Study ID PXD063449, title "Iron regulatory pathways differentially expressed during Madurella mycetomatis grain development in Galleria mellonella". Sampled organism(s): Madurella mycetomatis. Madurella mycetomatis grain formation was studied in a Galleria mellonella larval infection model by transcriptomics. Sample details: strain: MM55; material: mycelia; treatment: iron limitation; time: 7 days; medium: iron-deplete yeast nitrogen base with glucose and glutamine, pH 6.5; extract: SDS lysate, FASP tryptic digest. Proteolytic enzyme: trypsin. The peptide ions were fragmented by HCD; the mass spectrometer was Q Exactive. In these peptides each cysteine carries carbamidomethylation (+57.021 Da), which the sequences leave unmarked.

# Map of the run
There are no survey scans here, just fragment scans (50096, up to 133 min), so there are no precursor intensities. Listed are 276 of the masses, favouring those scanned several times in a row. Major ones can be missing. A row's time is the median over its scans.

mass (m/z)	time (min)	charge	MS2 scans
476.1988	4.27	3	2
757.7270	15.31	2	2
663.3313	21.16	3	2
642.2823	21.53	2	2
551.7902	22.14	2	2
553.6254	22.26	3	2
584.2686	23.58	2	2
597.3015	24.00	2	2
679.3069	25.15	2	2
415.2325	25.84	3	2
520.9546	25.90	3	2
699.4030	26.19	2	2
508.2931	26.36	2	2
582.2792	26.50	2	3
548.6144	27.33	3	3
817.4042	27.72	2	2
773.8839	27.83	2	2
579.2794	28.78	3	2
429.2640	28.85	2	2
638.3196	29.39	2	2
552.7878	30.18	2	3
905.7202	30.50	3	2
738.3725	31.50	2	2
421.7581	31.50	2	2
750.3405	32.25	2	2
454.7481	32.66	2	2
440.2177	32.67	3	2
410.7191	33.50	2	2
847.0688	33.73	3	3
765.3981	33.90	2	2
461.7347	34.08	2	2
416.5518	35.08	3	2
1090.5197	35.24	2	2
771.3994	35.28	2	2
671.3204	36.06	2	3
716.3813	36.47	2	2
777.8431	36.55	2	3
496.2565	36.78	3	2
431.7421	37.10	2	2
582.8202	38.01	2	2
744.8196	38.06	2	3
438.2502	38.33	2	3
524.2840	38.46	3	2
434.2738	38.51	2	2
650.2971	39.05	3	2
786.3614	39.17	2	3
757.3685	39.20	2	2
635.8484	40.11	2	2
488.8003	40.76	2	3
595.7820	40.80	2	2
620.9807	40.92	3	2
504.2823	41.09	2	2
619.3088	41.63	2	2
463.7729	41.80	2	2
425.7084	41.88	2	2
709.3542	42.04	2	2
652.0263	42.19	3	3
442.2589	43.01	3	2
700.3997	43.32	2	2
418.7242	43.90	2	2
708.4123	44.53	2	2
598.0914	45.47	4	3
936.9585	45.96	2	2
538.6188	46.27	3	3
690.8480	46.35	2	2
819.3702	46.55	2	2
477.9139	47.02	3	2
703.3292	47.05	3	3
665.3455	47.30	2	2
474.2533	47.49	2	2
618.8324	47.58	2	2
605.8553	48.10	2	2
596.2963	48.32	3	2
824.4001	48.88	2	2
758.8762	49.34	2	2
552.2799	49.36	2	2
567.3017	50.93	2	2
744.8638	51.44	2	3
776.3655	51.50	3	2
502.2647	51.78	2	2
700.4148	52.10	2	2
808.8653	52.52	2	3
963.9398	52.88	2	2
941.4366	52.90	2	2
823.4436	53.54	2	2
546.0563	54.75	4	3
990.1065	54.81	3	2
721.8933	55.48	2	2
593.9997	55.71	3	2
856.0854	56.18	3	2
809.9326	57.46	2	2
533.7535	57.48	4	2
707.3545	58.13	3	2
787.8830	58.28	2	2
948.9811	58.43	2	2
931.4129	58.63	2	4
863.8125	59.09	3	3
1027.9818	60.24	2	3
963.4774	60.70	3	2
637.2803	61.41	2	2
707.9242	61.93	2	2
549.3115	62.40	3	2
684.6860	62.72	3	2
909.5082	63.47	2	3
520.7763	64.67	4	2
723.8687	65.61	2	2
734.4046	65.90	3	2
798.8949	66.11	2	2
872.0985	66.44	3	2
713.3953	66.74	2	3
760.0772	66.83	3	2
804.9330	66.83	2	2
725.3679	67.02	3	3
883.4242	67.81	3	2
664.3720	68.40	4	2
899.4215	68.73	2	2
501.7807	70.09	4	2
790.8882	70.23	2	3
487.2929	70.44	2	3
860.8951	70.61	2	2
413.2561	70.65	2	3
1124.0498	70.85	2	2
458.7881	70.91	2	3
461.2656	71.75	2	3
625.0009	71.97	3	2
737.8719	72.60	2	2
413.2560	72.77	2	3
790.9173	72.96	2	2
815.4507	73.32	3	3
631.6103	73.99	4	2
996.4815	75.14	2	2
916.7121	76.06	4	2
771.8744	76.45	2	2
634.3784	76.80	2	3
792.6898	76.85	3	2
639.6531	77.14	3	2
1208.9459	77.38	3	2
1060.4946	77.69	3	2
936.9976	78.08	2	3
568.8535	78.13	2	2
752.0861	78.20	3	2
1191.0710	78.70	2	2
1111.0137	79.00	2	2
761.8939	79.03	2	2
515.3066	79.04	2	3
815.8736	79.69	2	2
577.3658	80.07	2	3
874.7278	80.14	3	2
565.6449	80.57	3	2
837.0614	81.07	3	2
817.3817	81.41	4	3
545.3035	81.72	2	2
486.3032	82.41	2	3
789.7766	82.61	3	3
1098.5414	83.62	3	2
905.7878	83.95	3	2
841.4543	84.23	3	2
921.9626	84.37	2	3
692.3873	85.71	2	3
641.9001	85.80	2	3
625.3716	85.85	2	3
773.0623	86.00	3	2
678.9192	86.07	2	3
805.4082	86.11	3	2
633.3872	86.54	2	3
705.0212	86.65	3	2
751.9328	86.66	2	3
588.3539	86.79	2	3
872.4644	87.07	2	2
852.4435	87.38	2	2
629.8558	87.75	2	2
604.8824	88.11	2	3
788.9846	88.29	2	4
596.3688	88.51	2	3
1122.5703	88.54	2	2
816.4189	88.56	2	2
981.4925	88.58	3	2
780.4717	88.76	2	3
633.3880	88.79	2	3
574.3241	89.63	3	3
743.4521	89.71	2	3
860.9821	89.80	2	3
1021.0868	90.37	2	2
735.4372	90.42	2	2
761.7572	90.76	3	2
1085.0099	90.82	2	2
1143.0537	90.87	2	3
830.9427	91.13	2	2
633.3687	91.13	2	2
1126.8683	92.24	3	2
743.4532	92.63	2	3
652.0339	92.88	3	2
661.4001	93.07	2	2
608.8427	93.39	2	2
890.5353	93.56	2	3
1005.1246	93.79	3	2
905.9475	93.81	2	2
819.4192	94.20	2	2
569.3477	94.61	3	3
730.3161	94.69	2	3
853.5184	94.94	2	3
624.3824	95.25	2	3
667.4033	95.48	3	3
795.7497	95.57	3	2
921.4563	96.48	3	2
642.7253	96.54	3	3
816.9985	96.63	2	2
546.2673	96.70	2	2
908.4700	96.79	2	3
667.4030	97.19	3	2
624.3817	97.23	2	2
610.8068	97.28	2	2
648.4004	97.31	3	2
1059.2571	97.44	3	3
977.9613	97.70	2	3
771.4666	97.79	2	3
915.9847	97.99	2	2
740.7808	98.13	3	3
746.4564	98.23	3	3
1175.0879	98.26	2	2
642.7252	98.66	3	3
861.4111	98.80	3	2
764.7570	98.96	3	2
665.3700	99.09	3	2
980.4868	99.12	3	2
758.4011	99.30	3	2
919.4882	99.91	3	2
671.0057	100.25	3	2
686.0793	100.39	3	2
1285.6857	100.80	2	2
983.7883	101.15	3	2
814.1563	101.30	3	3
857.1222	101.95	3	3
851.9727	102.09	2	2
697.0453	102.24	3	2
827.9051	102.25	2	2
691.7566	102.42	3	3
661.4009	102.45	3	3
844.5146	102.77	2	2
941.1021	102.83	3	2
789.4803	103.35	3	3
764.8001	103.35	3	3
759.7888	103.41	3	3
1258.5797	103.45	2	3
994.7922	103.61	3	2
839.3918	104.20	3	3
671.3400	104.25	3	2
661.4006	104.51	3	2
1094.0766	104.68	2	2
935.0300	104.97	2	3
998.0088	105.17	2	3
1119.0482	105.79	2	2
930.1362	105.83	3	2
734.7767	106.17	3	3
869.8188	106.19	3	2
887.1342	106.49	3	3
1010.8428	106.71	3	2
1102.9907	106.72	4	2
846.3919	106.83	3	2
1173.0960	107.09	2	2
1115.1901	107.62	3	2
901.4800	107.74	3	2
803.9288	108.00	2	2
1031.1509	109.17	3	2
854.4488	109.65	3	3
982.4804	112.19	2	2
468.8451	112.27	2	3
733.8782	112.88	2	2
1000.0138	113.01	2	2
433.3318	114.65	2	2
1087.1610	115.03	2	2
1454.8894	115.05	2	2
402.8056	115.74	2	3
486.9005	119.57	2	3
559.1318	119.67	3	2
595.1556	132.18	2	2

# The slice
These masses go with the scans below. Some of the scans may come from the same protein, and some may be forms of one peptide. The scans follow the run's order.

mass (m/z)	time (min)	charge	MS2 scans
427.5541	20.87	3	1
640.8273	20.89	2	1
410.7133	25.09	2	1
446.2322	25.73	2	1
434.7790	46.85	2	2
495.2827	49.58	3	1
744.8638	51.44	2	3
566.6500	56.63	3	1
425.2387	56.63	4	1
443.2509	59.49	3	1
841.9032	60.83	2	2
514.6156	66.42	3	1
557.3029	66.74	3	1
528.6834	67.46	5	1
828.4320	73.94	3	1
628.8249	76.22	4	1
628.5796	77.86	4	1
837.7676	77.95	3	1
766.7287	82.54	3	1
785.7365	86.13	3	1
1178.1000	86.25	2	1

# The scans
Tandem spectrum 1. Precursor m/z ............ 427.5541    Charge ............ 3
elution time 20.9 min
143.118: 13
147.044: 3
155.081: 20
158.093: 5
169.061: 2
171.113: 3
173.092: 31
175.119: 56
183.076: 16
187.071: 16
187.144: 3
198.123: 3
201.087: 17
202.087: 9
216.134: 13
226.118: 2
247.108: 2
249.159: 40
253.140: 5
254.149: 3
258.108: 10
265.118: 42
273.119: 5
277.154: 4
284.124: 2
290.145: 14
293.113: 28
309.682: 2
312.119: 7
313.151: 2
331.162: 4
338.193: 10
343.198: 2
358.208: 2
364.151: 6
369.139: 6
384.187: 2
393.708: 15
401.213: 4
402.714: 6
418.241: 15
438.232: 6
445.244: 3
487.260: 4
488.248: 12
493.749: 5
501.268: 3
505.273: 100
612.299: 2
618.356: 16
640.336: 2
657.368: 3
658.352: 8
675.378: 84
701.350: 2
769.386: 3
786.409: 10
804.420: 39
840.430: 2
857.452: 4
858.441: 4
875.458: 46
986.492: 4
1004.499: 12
Best match: LYEAEGISKDR
Assignment confidence: firm, 99%
Peak labels: int(GI-CO) 143.12, y1-NH3 158.09, int(EG-H2O) 169.06, int(GI) 171.11, int(EA-CO) 173.09, y1 175.12, int(EA-H2O) 183.08, int(EG) 187.07, int(SK-H2O) 198.12, int(EA) 201.09, int(SK) 216.13, a2 249.16, y4 2+ 253.14, int(AEG) 258.11, int(YE-CO) 265.12, y2-NH3 273.12, b2 277.15, y2 290.15, int(YE) 293.11, y5 2+ 309.68, int(SKD-H2O) 313.15, int(SKD) 331.16, y6 2+ 338.19, int(YEA) 364.15, y7-H2O 2+ 393.71, y3-NH3 401.21, y7 2+ 402.71, y3 418.24, y8 2+ 438.23, y4-H2O 487.26, y4-NH3 488.25, y9-H2O 2+ 493.75, y4 505.27, y5 618.36, y6-H2O 657.37, y6-NH3 658.35, y6 675.38, y7-H2O 786.41, y7 804.42, y8-H2O 857.45, y8 875.46, y9-H2O 986.49, y9 1004.50

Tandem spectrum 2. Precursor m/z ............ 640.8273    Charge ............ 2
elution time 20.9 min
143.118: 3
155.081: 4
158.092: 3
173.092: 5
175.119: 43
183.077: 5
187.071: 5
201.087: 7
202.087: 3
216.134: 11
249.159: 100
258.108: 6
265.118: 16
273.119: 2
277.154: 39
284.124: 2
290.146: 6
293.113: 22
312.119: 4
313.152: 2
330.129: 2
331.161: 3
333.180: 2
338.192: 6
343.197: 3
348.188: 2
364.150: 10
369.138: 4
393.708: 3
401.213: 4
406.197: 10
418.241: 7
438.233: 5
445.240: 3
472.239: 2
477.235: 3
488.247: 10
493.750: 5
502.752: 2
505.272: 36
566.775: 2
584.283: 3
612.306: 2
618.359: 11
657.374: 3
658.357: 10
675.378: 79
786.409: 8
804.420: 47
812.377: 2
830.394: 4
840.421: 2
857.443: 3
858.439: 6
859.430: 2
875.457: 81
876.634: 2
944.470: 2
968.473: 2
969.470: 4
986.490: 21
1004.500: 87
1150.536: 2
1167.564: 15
The same neutral mass as scan 1, at another charge and at about the same time. The peaks in common include scan 1's y4, y5, y6, y6 2+, y7, y8, y8 2+ and y9.
Best match: LYEAEGISKDR
Assignment confidence: firm, 99%
Peak labels: y1-NH3 158.09, int(EA-CO) 173.09, y1 175.12, int(EA-H2O) 183.08, int(EG) 187.07, int(EA) 201.09, int(SK) 216.13, a2 249.16, int(AEG) 258.11, int(YE-CO) 265.12, y2-NH3 273.12, b2 277.15, y2 290.15, int(YE) 293.11, int(EAE-H2O) 312.12, int(SKD-H2O) 313.15, int(EAE) 330.13, int(SKD) 331.16, y6 2+ 338.19, int(YEA) 364.15, y7-H2O 2+ 393.71, y3-NH3 401.21, b3 406.20, y3 418.24, y8 2+ 438.23, b4 477.24, y4-NH3 488.25, y9-H2O 2+ 493.75, y9 2+ 502.75, y4 505.27, y10 2+ 584.28, y5 618.36, y6-NH3 658.36, y6 675.38, y7-H2O 786.41, y7 804.42, y8-H2O 857.44, y8-NH3 858.44, y8 875.46, y9-H2O 986.49, y9 1004.50, y10-NH3 1150.54, y10 1167.56

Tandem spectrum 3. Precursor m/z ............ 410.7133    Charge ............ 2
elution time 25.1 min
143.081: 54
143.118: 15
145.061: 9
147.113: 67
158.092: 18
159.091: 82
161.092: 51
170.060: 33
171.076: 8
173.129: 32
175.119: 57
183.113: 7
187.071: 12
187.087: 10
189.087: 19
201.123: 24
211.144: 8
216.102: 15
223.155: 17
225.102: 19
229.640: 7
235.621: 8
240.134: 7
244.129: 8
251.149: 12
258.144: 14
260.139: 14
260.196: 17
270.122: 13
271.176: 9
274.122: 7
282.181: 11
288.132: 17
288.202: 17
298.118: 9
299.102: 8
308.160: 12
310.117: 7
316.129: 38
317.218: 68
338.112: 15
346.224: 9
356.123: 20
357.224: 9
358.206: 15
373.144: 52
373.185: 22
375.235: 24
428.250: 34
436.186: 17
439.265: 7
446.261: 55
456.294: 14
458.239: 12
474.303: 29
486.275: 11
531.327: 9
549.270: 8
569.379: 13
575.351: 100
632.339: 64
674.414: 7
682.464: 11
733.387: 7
Best match: STWEGIK
Assignment confidence: firm, 99%
Peak labels: y1 147.11, imm. W 159.09, a2 161.09, b2-H2O 171.08, b2 189.09, y2 260.20, y5-NH3 2+ 308.16, y3 317.22, y4-H2O 428.25, y4 446.26, y5 632.34, y6 733.39

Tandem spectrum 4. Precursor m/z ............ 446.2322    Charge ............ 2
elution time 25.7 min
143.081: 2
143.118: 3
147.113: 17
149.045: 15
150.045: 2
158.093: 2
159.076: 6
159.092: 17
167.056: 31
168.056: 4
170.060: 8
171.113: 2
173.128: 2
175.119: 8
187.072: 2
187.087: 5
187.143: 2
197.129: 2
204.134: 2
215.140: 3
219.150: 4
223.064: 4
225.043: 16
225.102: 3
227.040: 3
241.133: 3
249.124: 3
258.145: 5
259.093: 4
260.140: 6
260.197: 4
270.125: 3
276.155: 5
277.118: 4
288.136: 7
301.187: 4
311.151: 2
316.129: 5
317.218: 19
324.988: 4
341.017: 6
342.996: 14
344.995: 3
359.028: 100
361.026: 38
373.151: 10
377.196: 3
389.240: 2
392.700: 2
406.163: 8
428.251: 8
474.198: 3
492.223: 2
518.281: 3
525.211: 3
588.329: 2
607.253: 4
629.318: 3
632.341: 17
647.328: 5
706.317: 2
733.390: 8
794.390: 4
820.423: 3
Compared with scan 3, this peptide measures about 71.04 Da heavier. Shared peaks include that scan's y1, y2, y3, y5 and y6.
Best match: ASTWEGIK
Assignment confidence: firm, 99%
Peak labels: y1 147.11, b2 159.08, imm. W 159.09, y2 260.20, y3 317.22, y4-H2O 428.25, y5 632.34, y6 733.39, y7 820.42

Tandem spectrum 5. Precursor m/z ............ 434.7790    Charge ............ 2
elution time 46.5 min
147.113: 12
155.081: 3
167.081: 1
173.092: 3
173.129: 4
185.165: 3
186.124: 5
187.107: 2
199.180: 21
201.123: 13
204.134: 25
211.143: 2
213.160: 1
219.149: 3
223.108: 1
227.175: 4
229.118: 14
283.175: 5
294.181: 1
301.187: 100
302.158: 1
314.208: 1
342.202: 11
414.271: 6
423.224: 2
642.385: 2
Best match: ILDIIPGK
Assignment confidence: firm, 99%
Peak labels: y1 147.11, int(PG) 155.08, y2-H2O 186.12, y2-NH3 187.11, a2 199.18, int(LD-CO) 201.12, y2 204.13, int(IP) 211.14, b2 227.18, int(LD) 229.12, y3-H2O 283.18, y3 301.19, a3 314.21, b3 342.20, y4 414.27, y6 642.39

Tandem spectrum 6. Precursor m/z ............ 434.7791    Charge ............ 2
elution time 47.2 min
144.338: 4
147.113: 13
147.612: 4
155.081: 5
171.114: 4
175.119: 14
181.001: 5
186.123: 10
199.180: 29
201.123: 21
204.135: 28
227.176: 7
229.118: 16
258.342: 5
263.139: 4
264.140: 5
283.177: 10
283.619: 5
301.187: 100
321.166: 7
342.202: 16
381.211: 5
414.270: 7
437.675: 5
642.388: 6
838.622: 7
Same precursor as scan 5. The peaks in common include scan 5's b2, b3, y1, y2, y3, y4 and y6.
Best match: ILDIIPGK
Assignment confidence: firm, 99%
Peak labels: y1 147.11, int(PG) 155.08, y2-H2O 186.12, a2 199.18, int(LD-CO) 201.12, y2 204.14, b2 227.18, int(LD) 229.12, y3-H2O 283.18, y3 301.19, b3 342.20, y4 414.27, y6 642.39

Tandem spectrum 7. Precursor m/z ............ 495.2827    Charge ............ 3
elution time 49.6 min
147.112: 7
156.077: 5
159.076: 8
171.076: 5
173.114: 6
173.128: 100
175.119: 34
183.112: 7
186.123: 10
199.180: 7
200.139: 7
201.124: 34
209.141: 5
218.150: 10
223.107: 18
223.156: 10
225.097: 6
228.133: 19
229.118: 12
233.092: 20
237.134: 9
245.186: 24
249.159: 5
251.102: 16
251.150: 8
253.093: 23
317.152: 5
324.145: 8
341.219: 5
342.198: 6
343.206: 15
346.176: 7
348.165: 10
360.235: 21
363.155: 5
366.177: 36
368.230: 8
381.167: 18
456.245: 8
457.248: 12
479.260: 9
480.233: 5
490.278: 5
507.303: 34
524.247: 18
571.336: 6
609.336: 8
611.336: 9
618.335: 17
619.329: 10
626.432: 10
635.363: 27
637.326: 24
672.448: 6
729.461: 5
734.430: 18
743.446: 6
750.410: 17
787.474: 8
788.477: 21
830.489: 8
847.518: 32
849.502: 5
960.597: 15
Best match: SALDHLLVQFGKR
Assignment confidence: firm, 99%
Peak labels: b2 159.08, y1 175.12, int(LVQ) 341.22, y3-NH3 343.21, y3 360.24, int(LDH) 366.18, int(LDHL) 479.26, y4-NH3 490.28, y4 507.30, b5 524.25, a6 609.34, y5-NH3 618.34, b6-H2O 619.33, y5 635.36, b6 637.33, y6 734.43, b7 750.41, y7-NH3 830.49, y7 847.52, y8 960.60

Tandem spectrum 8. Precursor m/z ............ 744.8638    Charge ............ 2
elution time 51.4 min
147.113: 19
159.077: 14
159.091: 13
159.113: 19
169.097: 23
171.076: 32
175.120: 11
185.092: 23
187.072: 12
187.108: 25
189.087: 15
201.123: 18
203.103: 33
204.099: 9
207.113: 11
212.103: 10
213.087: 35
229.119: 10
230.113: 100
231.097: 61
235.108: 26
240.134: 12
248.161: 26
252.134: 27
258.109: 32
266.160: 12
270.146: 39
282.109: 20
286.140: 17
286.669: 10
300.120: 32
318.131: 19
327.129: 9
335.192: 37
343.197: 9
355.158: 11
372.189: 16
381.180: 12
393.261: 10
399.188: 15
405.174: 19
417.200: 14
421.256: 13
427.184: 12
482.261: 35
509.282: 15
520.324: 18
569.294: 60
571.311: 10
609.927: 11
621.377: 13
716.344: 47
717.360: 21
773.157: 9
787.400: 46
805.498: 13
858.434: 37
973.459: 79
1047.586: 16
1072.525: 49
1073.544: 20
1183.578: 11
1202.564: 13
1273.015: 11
Best match: VSTEVDAAFSFSTK
Assignment confidence: firm, 99%
Peak labels: y1 147.11, a2 159.11, b2-H2O 169.10, b2 187.11, y2 248.16, int(DAA) 258.11, b3-H2O 270.15, int(VDA) 286.14, int(STE-H2O) 300.12, int(STE) 318.13, y3 335.19, b4-H2O 399.19, int(DAAF) 405.17, b4 417.20, y4 482.26, y5 569.29, y7 787.40, y8 858.43, y9 973.46, y10 1072.53

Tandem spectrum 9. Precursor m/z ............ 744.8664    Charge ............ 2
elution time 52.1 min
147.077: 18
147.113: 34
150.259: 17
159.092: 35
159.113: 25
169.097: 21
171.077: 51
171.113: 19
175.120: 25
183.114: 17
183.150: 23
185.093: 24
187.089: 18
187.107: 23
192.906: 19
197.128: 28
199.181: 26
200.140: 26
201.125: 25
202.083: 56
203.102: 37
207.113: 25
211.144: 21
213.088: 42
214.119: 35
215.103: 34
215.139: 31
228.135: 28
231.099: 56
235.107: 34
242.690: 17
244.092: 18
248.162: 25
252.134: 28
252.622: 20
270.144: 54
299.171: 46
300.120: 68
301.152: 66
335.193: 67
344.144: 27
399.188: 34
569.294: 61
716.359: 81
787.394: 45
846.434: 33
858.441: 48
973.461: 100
Same precursor as scan 8. Recurring here: that scan's b2, y1, y2, y3, y5, y7, y8 and y9.
Best match: VSTEVDAAFSFSTK
Assignment confidence: firm, 99%
Peak labels: y1 147.11, a2 159.11, b2-H2O 169.10, b2 187.11, y2 248.16, b3-H2O 270.14, y3 335.19, int(EVD) 344.14, b4-H2O 399.19, y5 569.29, y6 716.36, y7 787.39, y8 858.44, y9 973.46

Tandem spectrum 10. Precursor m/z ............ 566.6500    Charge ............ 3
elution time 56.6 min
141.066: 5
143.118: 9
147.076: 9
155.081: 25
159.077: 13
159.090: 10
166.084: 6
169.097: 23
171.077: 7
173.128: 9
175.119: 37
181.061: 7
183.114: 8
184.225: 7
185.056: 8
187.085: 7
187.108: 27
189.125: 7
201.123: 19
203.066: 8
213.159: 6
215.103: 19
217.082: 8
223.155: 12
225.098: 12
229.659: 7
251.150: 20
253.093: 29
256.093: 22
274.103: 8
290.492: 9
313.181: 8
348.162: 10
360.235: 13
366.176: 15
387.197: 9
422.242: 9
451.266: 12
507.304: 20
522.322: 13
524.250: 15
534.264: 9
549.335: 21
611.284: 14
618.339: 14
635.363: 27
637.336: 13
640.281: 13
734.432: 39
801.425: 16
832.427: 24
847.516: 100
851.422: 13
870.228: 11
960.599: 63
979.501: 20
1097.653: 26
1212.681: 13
Compared with scan 7, the neutral mass is about 214.10 Da heavier. Shared peaks include scan 7's y1, y3, y4, y5, y6, y7 and y8. Moved by the same mass: that scan's b6 to 851.42 (b8 here).
Best match: VDSALDHLLVQFGKR
Assignment confidence: firm, 99%
Peak labels: int(SA-H2O) 141.07, int(SA) 159.08, y1 175.12, int(DS-H2O) 185.06, a2 187.11, int(DS) 203.07, int(LV) 213.16, b2 215.10, int(HL-CO) 223.16, int(DH-CO) 225.10, int(HL) 251.15, int(DH) 253.09, int(DSA-H2O) 256.09, int(DSA) 274.10, y3 360.24, int(LDH) 366.18, y4 507.30, y9 2+ 549.34, y5-NH3 618.34, y5 635.36, y6 734.43, y7 847.52, b8 851.42, y8 960.60, y9 1097.65, y10 1212.68

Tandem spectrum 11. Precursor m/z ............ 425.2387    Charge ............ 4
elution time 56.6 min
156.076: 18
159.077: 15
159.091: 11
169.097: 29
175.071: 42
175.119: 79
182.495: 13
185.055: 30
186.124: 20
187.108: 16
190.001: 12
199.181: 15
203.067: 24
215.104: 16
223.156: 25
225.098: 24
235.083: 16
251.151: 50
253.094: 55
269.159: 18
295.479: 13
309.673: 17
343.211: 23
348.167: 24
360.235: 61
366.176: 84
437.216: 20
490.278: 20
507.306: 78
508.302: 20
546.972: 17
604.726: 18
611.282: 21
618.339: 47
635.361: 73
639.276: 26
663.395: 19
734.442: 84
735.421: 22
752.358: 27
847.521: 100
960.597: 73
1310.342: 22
Same neutral mass as scan 10, in a different charge state and at about the same time. The peaks in common include that scan's b2, y1, y3, y4, y5, y6, y7 and y8.
Best match: VDSALDHLLVQFGKR
Assignment confidence: firm, 99%
Peak labels: int(SA) 159.08, int(DS-CO) 175.07, y1 175.12, int(DS-H2O) 185.06, int(GK) 186.12, a2 187.11, int(DS) 203.07, b2 215.10, int(HL-CO) 223.16, int(DH-CO) 225.10, int(HL) 251.15, int(DH) 253.09, y5-NH3 2+ 309.67, y3-NH3 343.21, y3 360.24, int(LDH) 366.18, int(ALDH) 437.22, y4-NH3 490.28, y4 507.31, y5-NH3 618.34, y5 635.36, y11 2+ 663.40, y6 734.44, y7 847.52, y8 960.60

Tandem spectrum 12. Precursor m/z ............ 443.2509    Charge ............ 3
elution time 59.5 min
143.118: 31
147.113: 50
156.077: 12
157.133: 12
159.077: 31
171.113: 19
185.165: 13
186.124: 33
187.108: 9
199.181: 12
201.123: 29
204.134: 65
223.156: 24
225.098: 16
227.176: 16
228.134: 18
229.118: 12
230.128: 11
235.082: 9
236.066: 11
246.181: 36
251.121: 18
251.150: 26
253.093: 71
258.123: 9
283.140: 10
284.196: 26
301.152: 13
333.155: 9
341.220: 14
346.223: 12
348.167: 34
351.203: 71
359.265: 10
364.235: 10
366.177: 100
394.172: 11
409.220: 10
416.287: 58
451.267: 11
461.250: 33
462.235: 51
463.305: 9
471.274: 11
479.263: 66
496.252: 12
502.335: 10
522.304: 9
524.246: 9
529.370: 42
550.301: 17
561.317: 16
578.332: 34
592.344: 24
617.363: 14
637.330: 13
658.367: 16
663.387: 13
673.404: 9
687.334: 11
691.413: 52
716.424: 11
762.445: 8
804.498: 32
Compared with scan 7, the neutral mass is about 156.10 Da lighter. Recurring here: that scan's b2, b5 and b6. Moved by the same mass: scan 7's y3 to 204.13 (y2 here), y4 to 351.20 (y3 here), y5 to 479.26 (y4 here), y6 to 578.33 (y5 here), y7 to 691.41 (y6 here).
Best match: SALDHLLVQFGK
Assignment confidence: firm, 99%
Peak labels: y1 147.11, b2 159.08, y2-H2O 186.12, y2-NH3 187.11, y2 204.13, int(QFG) 333.16, int(LVQ) 341.22, y3 351.20, int(HLL) 364.24, int(LDH) 366.18, y4-H2O 461.25, y4-NH3 462.24, int(HLLV) 463.31, y4 479.26, a5 496.25, b5 524.25, y5 578.33, b6 637.33, y6 691.41, y7 804.50

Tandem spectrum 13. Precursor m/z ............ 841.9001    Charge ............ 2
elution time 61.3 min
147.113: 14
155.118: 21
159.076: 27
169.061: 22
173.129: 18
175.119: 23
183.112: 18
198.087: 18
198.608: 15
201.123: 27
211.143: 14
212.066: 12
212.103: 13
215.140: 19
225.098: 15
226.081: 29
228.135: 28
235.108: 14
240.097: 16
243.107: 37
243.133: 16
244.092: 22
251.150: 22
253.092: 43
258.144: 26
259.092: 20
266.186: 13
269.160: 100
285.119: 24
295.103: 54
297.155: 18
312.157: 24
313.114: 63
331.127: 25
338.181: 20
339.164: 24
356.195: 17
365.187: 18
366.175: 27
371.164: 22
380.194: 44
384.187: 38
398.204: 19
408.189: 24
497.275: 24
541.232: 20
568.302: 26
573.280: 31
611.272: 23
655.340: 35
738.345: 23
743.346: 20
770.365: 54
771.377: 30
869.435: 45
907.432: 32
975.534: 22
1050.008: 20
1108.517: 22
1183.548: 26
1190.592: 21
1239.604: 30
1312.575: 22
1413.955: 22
Best match: EGGSINQQVDSALDHL
Assignment confidence: firm, 99%
Peak labels: a2 159.08, b2-H2O 169.06, b3-H2O 226.08, b3 244.09, y2-H2O 251.15, int(GSI) 258.14, y2 269.16, b4-H2O 313.11, b4 331.13, int(INQ) 356.20, y3-H2O 366.18, int(NQQ) 371.16, y3 384.19, y4 497.28, y5 568.30, y6 655.34, y7 770.37, y8 869.44, y10-NH3 1108.52, y11 1239.60

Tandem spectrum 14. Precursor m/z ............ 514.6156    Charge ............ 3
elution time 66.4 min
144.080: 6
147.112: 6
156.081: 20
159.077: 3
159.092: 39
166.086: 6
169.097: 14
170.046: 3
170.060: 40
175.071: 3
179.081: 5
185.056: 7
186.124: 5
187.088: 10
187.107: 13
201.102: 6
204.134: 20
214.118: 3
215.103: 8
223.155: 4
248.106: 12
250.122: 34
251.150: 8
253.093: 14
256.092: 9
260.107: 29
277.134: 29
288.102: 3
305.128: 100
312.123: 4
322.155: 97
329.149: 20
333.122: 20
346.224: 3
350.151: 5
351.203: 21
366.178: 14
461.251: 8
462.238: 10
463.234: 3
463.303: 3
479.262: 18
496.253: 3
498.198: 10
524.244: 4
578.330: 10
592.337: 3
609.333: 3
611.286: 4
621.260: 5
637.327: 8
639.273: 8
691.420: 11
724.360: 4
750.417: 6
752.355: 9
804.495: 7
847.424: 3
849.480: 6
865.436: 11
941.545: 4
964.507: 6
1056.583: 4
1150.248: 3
Compared with scan 11, this peptide measures about 156.10 Da lighter. Shared peaks include scan 11's b2. Moved by the same mass: that scan's y3 to 204.13 (y2 here), y4 to 351.20 (y3 here), y5 to 479.26 (y4 here), y6 to 578.33 (y5 here), y7 to 691.42 (y6 here).
Best match: VDSALDHLLVQFGK
Assignment confidence: firm, 99%
Peak labels: y1 147.11, y2-H2O 186.12, a2 187.11, y2 204.13, b2 215.10, y3 351.20, y4-H2O 461.25, y4-NH3 462.24, y4 479.26, y5 578.33, y6 691.42, y7 804.50, b9 964.51, y9 1056.58

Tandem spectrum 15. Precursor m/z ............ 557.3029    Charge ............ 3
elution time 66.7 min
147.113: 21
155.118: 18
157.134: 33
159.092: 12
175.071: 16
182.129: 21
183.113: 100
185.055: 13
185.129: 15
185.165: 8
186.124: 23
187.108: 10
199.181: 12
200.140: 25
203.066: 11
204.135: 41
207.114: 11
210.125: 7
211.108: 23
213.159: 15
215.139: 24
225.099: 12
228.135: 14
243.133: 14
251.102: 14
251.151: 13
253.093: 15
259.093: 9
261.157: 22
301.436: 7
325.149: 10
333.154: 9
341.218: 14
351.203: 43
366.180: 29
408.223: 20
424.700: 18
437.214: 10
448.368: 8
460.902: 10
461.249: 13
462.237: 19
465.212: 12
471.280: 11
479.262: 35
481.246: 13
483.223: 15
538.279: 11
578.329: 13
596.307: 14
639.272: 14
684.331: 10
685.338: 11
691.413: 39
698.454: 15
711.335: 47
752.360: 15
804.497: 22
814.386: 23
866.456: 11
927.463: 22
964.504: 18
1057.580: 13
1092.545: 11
Compared with scan 14, this peptide measures about 128.06 Da heavier. Recurring here: scan 14's y1, y2, y3, y4, y5, y6 and y7.
Best match: QVDSALDHLLVQFGK
Assignment confidence: firm, 99%
Peak labels: y1 147.11, y2-H2O 186.12, y2-NH3 187.11, a2 200.14, y2 204.14, b2-H2O 210.13, b2-NH3 211.11, b2 228.14, b3-H2O 325.15, int(QFG) 333.15, int(LVQ) 341.22, y3 351.20, int(LDH) 366.18, b8-H2O 2+ 424.70, int(ALDH) 437.21, y4-H2O 461.25, y4-NH3 462.24, y8 2+ 471.28, y4 479.26, b9-H2O 2+ 481.25, b5-H2O 483.22, b10-NH3 2+ 538.28, y5 578.33, b6-H2O 596.31, y6 691.41, b7-H2O 711.34, y7 804.50

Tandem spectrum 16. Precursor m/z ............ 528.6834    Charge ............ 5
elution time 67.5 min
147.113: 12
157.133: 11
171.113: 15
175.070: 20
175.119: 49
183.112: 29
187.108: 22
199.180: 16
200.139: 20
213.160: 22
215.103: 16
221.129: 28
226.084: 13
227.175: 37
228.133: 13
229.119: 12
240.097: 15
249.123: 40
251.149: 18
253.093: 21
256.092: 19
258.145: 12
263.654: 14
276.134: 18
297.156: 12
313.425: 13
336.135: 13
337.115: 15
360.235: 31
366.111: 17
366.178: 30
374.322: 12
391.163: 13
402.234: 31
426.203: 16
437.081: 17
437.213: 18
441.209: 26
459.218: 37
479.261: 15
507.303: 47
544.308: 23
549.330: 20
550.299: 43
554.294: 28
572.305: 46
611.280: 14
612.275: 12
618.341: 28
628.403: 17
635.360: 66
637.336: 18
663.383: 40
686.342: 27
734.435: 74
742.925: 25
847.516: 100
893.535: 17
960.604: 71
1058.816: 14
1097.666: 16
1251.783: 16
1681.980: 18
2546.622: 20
Relative to scan 10, this peptide measures about 941.45 Da heavier. Recurring here: that scan's y3, y4, y5, y6, y7, y8, y9 and y9 2+.
Best match: KEGGSINQQVDSALDHLLVQFGKR
Assignment confidence: firm, 99%
Peak labels: y1 175.12, int(VD-CO) 187.11, int(LL-CO) 199.18, int(IN-CO) 200.14, int(LV) 213.16, int(VD) 215.10, int(LL) 227.18, int(IN) 228.13, int(LD) 229.12, int(HL) 251.15, int(DH) 253.09, b2 258.15, int(QF) 276.13, b3-H2O 297.16, y3 360.24, int(LDH) 366.18, int(ALDH) 437.21, b5-H2O 441.21, b5 459.22, int(LDHL) 479.26, y4 507.30, a6 544.31, y9 2+ 549.33, b6-H2O 554.29, b6 572.31, y5-NH3 618.34, y5 635.36, y11 2+ 663.38, b7 686.34, y6 734.44, y7 847.52, y8 960.60, y9 1097.67

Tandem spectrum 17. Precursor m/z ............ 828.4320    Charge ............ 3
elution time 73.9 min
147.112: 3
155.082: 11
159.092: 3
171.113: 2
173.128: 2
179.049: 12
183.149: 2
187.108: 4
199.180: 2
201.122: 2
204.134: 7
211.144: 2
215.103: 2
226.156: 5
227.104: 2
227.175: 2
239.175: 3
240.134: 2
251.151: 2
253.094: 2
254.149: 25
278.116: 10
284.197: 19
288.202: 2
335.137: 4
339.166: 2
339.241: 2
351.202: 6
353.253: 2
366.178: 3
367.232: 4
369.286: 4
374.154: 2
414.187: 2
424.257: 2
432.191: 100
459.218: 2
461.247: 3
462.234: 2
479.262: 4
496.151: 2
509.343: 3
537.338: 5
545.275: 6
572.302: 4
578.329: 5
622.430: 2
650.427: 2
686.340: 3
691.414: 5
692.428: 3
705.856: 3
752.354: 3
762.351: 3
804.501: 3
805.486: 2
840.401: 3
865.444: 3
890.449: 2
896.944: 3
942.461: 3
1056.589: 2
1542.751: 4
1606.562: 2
Compared with scan 16, this peptide measures about 156.11 Da lighter. Recurring here: that scan's b5, b6 and b7. Shifted by that mass: that scan's y3 to 204.13 (y2 here), y4 to 351.20 (y3 here), y5 to 479.26 (y4 here), y6 to 578.33 (y5 here), y7 to 691.41 (y6 here).
Best match: KEGGSINQQVDSALDHLLVQFGK
Assignment confidence: firm, 99%
Peak labels: y1 147.11, y2-NH3 187.11, y2 204.13, y4 2+ 240.13, y3 351.20, b5 459.22, y4-H2O 461.25, y4-NH3 462.23, y4 479.26, b6 572.30, y5 578.33, b7 686.34, y6 691.41, y7 804.50, b16 2+ 840.40, b17 2+ 896.94, b9 942.46, y9 1056.59, b15 1542.75

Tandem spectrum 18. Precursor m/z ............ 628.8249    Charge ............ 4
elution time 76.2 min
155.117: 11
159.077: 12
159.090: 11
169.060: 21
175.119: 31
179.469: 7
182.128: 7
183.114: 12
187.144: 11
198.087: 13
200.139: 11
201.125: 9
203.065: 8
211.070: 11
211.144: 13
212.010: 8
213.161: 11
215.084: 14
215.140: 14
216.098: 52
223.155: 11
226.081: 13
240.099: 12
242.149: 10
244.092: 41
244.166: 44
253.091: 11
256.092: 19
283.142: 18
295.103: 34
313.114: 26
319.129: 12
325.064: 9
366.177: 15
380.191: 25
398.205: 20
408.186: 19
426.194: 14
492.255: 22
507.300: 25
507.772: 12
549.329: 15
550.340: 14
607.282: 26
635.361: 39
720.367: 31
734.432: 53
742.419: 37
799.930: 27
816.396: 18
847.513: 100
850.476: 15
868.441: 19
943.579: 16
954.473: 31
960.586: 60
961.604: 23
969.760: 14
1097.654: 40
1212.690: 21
Against scan 16, this peptide measures about 127.11 Da lighter. Shared peaks include that scan's y1, y4, y5, y6, y7, y8, y9 and y9 2+.
Best match: EGGSIN[Deamidated]QQVDSALDHLLVQFGKR
Assignment confidence: tentative, 55%
Also possible: EGGSINQ[Deamidated]QVDSALDHLLVQFGKR, speculative, 15%; EGGSINQQ[Deamidated]VDSALDHLLVQFGKR, speculative, 15%
Peak labels, taking the likeliest candidate: a2 159.08, b2-H2O 169.06, y1 175.12, int(SI-H2O) 183.11, int(SI) 201.13, int(DS) 203.07, int(LV) 213.16, a3 216.10, b3-H2O 226.08, b3 244.09, int(DH) 253.09, b4-H2O 313.11, int(LDH) 366.18, b5-H2O 426.19, y4 507.30, y9 2+ 549.33, y5 635.36, y6 734.43, y13 2+ 742.42, y14 2+ 799.93, y7 847.51, y8-NH3 943.58, y8 960.59, y9 1097.65, y10 1212.69

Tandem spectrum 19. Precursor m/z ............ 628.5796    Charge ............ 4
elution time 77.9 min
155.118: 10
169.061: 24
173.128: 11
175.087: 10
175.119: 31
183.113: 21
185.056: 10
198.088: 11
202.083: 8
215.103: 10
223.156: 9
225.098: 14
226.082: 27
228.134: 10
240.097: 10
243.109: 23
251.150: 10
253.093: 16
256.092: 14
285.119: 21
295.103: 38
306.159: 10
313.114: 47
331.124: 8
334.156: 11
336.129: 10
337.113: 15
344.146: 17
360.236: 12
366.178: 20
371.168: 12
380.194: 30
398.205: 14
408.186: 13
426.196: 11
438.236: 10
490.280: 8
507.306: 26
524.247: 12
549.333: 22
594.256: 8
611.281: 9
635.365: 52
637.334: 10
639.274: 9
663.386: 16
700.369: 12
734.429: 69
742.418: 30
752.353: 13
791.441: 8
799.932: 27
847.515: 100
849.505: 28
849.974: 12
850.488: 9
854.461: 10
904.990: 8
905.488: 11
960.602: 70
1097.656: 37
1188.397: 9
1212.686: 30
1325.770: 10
Against scan 16, this peptide measures about 128.09 Da lighter. Recurring here: that scan's y4, y5, y6, y7, y8, y9, y9 2+ and y11 2+. Moved by the same mass: scan 16's b5 to 331.12 (b4 here).
Best match: EGGSINQQVDSALDHLLVQFGKR
Assignment confidence: firm, 99%
Peak labels: b2-H2O 169.06, y1 175.12, int(GGS) 202.08, int(VD) 215.10, int(HL-CO) 223.16, int(DH-CO) 225.10, b3-H2O 226.08, int(IN) 228.13, int(NQ) 243.11, int(HL) 251.15, int(DH) 253.09, b4-H2O 313.11, b4 331.12, y3 360.24, int(LDH) 366.18, int(NQQ) 371.17, b5-H2O 426.20, y4-NH3 490.28, y4 507.31, y9 2+ 549.33, y5 635.37, y11 2+ 663.39, y6 734.43, y13 2+ 742.42, y14 2+ 799.93, y7 847.52, y16-NH3 2+ 904.99, y16-NH3 2+ 13C 905.49, y8 960.60, y9 1097.66, y10 1212.69, y11 1325.77

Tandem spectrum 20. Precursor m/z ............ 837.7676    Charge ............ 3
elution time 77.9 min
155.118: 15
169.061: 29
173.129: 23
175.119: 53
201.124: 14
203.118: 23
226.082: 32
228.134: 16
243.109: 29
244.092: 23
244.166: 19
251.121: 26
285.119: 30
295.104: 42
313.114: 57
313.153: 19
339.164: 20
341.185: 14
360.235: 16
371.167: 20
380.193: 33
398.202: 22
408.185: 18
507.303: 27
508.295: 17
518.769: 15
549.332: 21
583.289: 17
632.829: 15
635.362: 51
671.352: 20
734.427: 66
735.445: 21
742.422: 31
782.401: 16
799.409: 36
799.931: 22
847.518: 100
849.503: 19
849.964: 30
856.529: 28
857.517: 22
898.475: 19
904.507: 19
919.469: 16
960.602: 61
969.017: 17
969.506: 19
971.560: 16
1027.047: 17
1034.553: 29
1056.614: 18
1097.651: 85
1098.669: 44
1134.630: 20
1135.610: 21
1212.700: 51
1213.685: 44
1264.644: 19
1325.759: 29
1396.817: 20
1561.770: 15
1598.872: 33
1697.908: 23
Same neutral mass as scan 19, at another charge and at about the same time. Recurring here: that scan's y7, y8, y9, y9 2+, y10, y11, y13 2+ and y14 2+.
Best match: EGGSINQQVDSALDHLLVQFGKR
Assignment confidence: firm, 99%
Peak labels: b2-H2O 169.06, int(SI-CO) 173.13, y1 175.12, int(SI) 201.12, b3-H2O 226.08, int(IN) 228.13, int(NQ) 243.11, b3 244.09, b4-H2O 313.11, y3 360.24, int(NQQ) 371.17, y4 507.30, y9 2+ 549.33, y5 635.36, y6 734.43, y13 2+ 742.42, y14 2+ 799.93, y7 847.52, y16-H2O 2+ 904.51, y8 960.60, y17-NH3 2+ 969.02, y18 2+ 1034.55, y9 1097.65, y20 2+ 1134.63, y10 1212.70, y11 1325.76, y12 1396.82, y14 1598.87, y15 1697.91

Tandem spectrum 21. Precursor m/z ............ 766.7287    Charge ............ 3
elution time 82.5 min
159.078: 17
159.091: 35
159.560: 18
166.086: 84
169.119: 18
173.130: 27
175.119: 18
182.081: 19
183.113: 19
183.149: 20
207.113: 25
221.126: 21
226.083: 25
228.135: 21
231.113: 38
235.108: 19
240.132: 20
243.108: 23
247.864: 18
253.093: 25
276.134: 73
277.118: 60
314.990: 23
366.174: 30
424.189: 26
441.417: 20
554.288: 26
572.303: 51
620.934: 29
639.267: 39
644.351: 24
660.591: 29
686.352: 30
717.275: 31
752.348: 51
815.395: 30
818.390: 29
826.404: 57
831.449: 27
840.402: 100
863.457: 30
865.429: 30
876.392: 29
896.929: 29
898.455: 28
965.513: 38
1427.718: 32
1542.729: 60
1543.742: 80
Against scan 17, the neutral mass is about 185.11 Da lighter. The peaks in common include scan 17's b6, b7, b15, b16 2+ and b17 2+. Shifted by that mass: that scan's y3 to 166.09 (y1 here).
Best match: KEGGSINQQVDSALDHLLVQF
Assignment confidence: good, 90%
Peak labels: y1 166.09, b2-H2O 240.13, y2-H2O 276.13, y2-NH3 277.12, int(LDH) 366.17, b6-H2O 554.29, b6 572.30, b7 686.35, b16 2+ 840.40, b17 2+ 896.93, b14 1427.72, b15 1542.73, b15 13C 1543.74

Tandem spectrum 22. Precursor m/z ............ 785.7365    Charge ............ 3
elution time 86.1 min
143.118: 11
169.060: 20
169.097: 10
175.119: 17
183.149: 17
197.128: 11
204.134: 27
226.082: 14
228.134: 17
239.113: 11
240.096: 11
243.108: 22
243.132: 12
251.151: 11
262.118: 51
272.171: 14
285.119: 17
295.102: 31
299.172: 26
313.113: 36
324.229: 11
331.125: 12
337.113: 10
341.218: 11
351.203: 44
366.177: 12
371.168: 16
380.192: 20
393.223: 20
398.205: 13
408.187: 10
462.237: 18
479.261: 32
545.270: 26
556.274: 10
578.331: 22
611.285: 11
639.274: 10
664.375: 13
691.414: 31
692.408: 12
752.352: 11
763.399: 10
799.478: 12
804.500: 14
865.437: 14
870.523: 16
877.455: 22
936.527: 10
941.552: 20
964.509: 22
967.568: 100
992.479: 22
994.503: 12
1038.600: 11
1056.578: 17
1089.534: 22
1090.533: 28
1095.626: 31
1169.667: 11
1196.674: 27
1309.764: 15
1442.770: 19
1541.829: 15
Compared with scan 17, the neutral mass is about 128.09 Da lighter. Recurring here: scan 17's y2, y3, y4, y5, y6, y7 and y9. Shifted by that mass: scan 17's b5 to 331.13 (b4 here).
Best match: EGGSINQQVDSALDHLLVQFGK
Assignment confidence: firm, 99%
Peak labels: b2-H2O 169.06, y2 204.13, b3-H2O 226.08, b4-H2O 313.11, b4 331.13, int(LVQ) 341.22, y3 351.20, int(LDH) 366.18, int(NQQ) 371.17, y4-NH3 462.24, y4 479.26, y5 578.33, y12 2+ 664.38, y6 691.41, y7 804.50, y8 941.55, y9 1056.58, y10 1169.67, y13 1442.77, y14 1541.83

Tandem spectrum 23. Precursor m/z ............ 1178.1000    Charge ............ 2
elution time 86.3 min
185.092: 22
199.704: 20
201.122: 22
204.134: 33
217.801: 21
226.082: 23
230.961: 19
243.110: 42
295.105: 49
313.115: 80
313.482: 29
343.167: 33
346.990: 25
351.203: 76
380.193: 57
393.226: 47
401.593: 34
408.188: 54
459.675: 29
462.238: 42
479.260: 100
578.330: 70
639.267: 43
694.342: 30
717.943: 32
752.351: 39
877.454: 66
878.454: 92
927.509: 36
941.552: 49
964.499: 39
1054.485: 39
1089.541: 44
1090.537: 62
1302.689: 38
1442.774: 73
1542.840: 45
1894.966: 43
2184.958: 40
Same neutral mass as scan 22, at another charge and at about the same time. Shared peaks include scan 22's y2, y3, y4, y5, y8 and y13.
Best match: EGGSINQQVDSALDHLLVQFGK
Assignment confidence: good, 90%
Peak labels: y2 204.13, b3-H2O 226.08, b4-H2O 313.12, y3 351.20, y4-NH3 462.24, y4 479.26, y5 578.33, y8 941.55, y13 1442.77, y17-NH3 1894.97

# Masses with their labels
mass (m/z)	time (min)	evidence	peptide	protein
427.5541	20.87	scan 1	LYEAEGISKDR	Transaldolase (A0A175VW03)
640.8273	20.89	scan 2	LYEAEGISKDR	Transaldolase (A0A175VW03)
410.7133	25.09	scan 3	STWEGIK	Transaldolase (A0A175VW03)
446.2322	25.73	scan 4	ASTWEGIK	Transaldolase (A0A175VW03)
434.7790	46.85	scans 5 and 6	ILDIIPGK	Transaldolase (A0A175VW03)
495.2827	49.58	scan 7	SALDHLLVQFGKR	Transaldolase (A0A175VW03)
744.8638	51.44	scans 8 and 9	VSTEVDAAFSFSTK	Transaldolase (A0A175VW03)
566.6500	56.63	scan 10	VDSALDHLLVQFGKR	Transaldolase (A0A175VW03)
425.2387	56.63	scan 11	VDSALDHLLVQFGKR	Transaldolase (A0A175VW03)
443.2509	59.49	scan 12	SALDHLLVQFGK	Transaldolase (A0A175VW03)
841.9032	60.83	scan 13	EGGSINQQVDSALDHL	Transaldolase (A0A175VW03)
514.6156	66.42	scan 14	VDSALDHLLVQFGK	Transaldolase (A0A175VW03)
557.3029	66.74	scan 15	QVDSALDHLLVQFGK	Transaldolase (A0A175VW03)
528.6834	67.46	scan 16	KEGGSINQQVDSALDHLLVQFGKR	Transaldolase (A0A175VW03)
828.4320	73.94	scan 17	KEGGSINQQVDSALDHLLVQFGK	Transaldolase (A0A175VW03)
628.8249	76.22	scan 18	EGGSIN[Deamidated]QQVDSALDHLLVQFGKR (uncertain)	Transaldolase (A0A175VW03)
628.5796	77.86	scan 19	EGGSINQQVDSALDHLLVQFGKR	Transaldolase (A0A175VW03)
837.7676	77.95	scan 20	EGGSINQQVDSALDHLLVQFGKR	Transaldolase (A0A175VW03)
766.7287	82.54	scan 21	KEGGSINQQVDSALDHLLVQF	Transaldolase (A0A175VW03)
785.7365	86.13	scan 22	EGGSINQQVDSALDHLLVQFGK	Transaldolase (A0A175VW03)
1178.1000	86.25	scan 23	EGGSINQQVDSALDHLLVQFGK	Transaldolase (A0A175VW03)

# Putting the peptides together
- Scans 1, 2, 3, 4, 5, 6, 7, 8, 9, 10, 11, 12, 13, 14, 15, 16, 17, 18, 19, 20, 21, 22 and 23: 16 peptides of Transaldolase (MMYC01_207653, A0A175VW03). These scans cover residues 62-107, 122-132 and 138-145 of its 326 residues.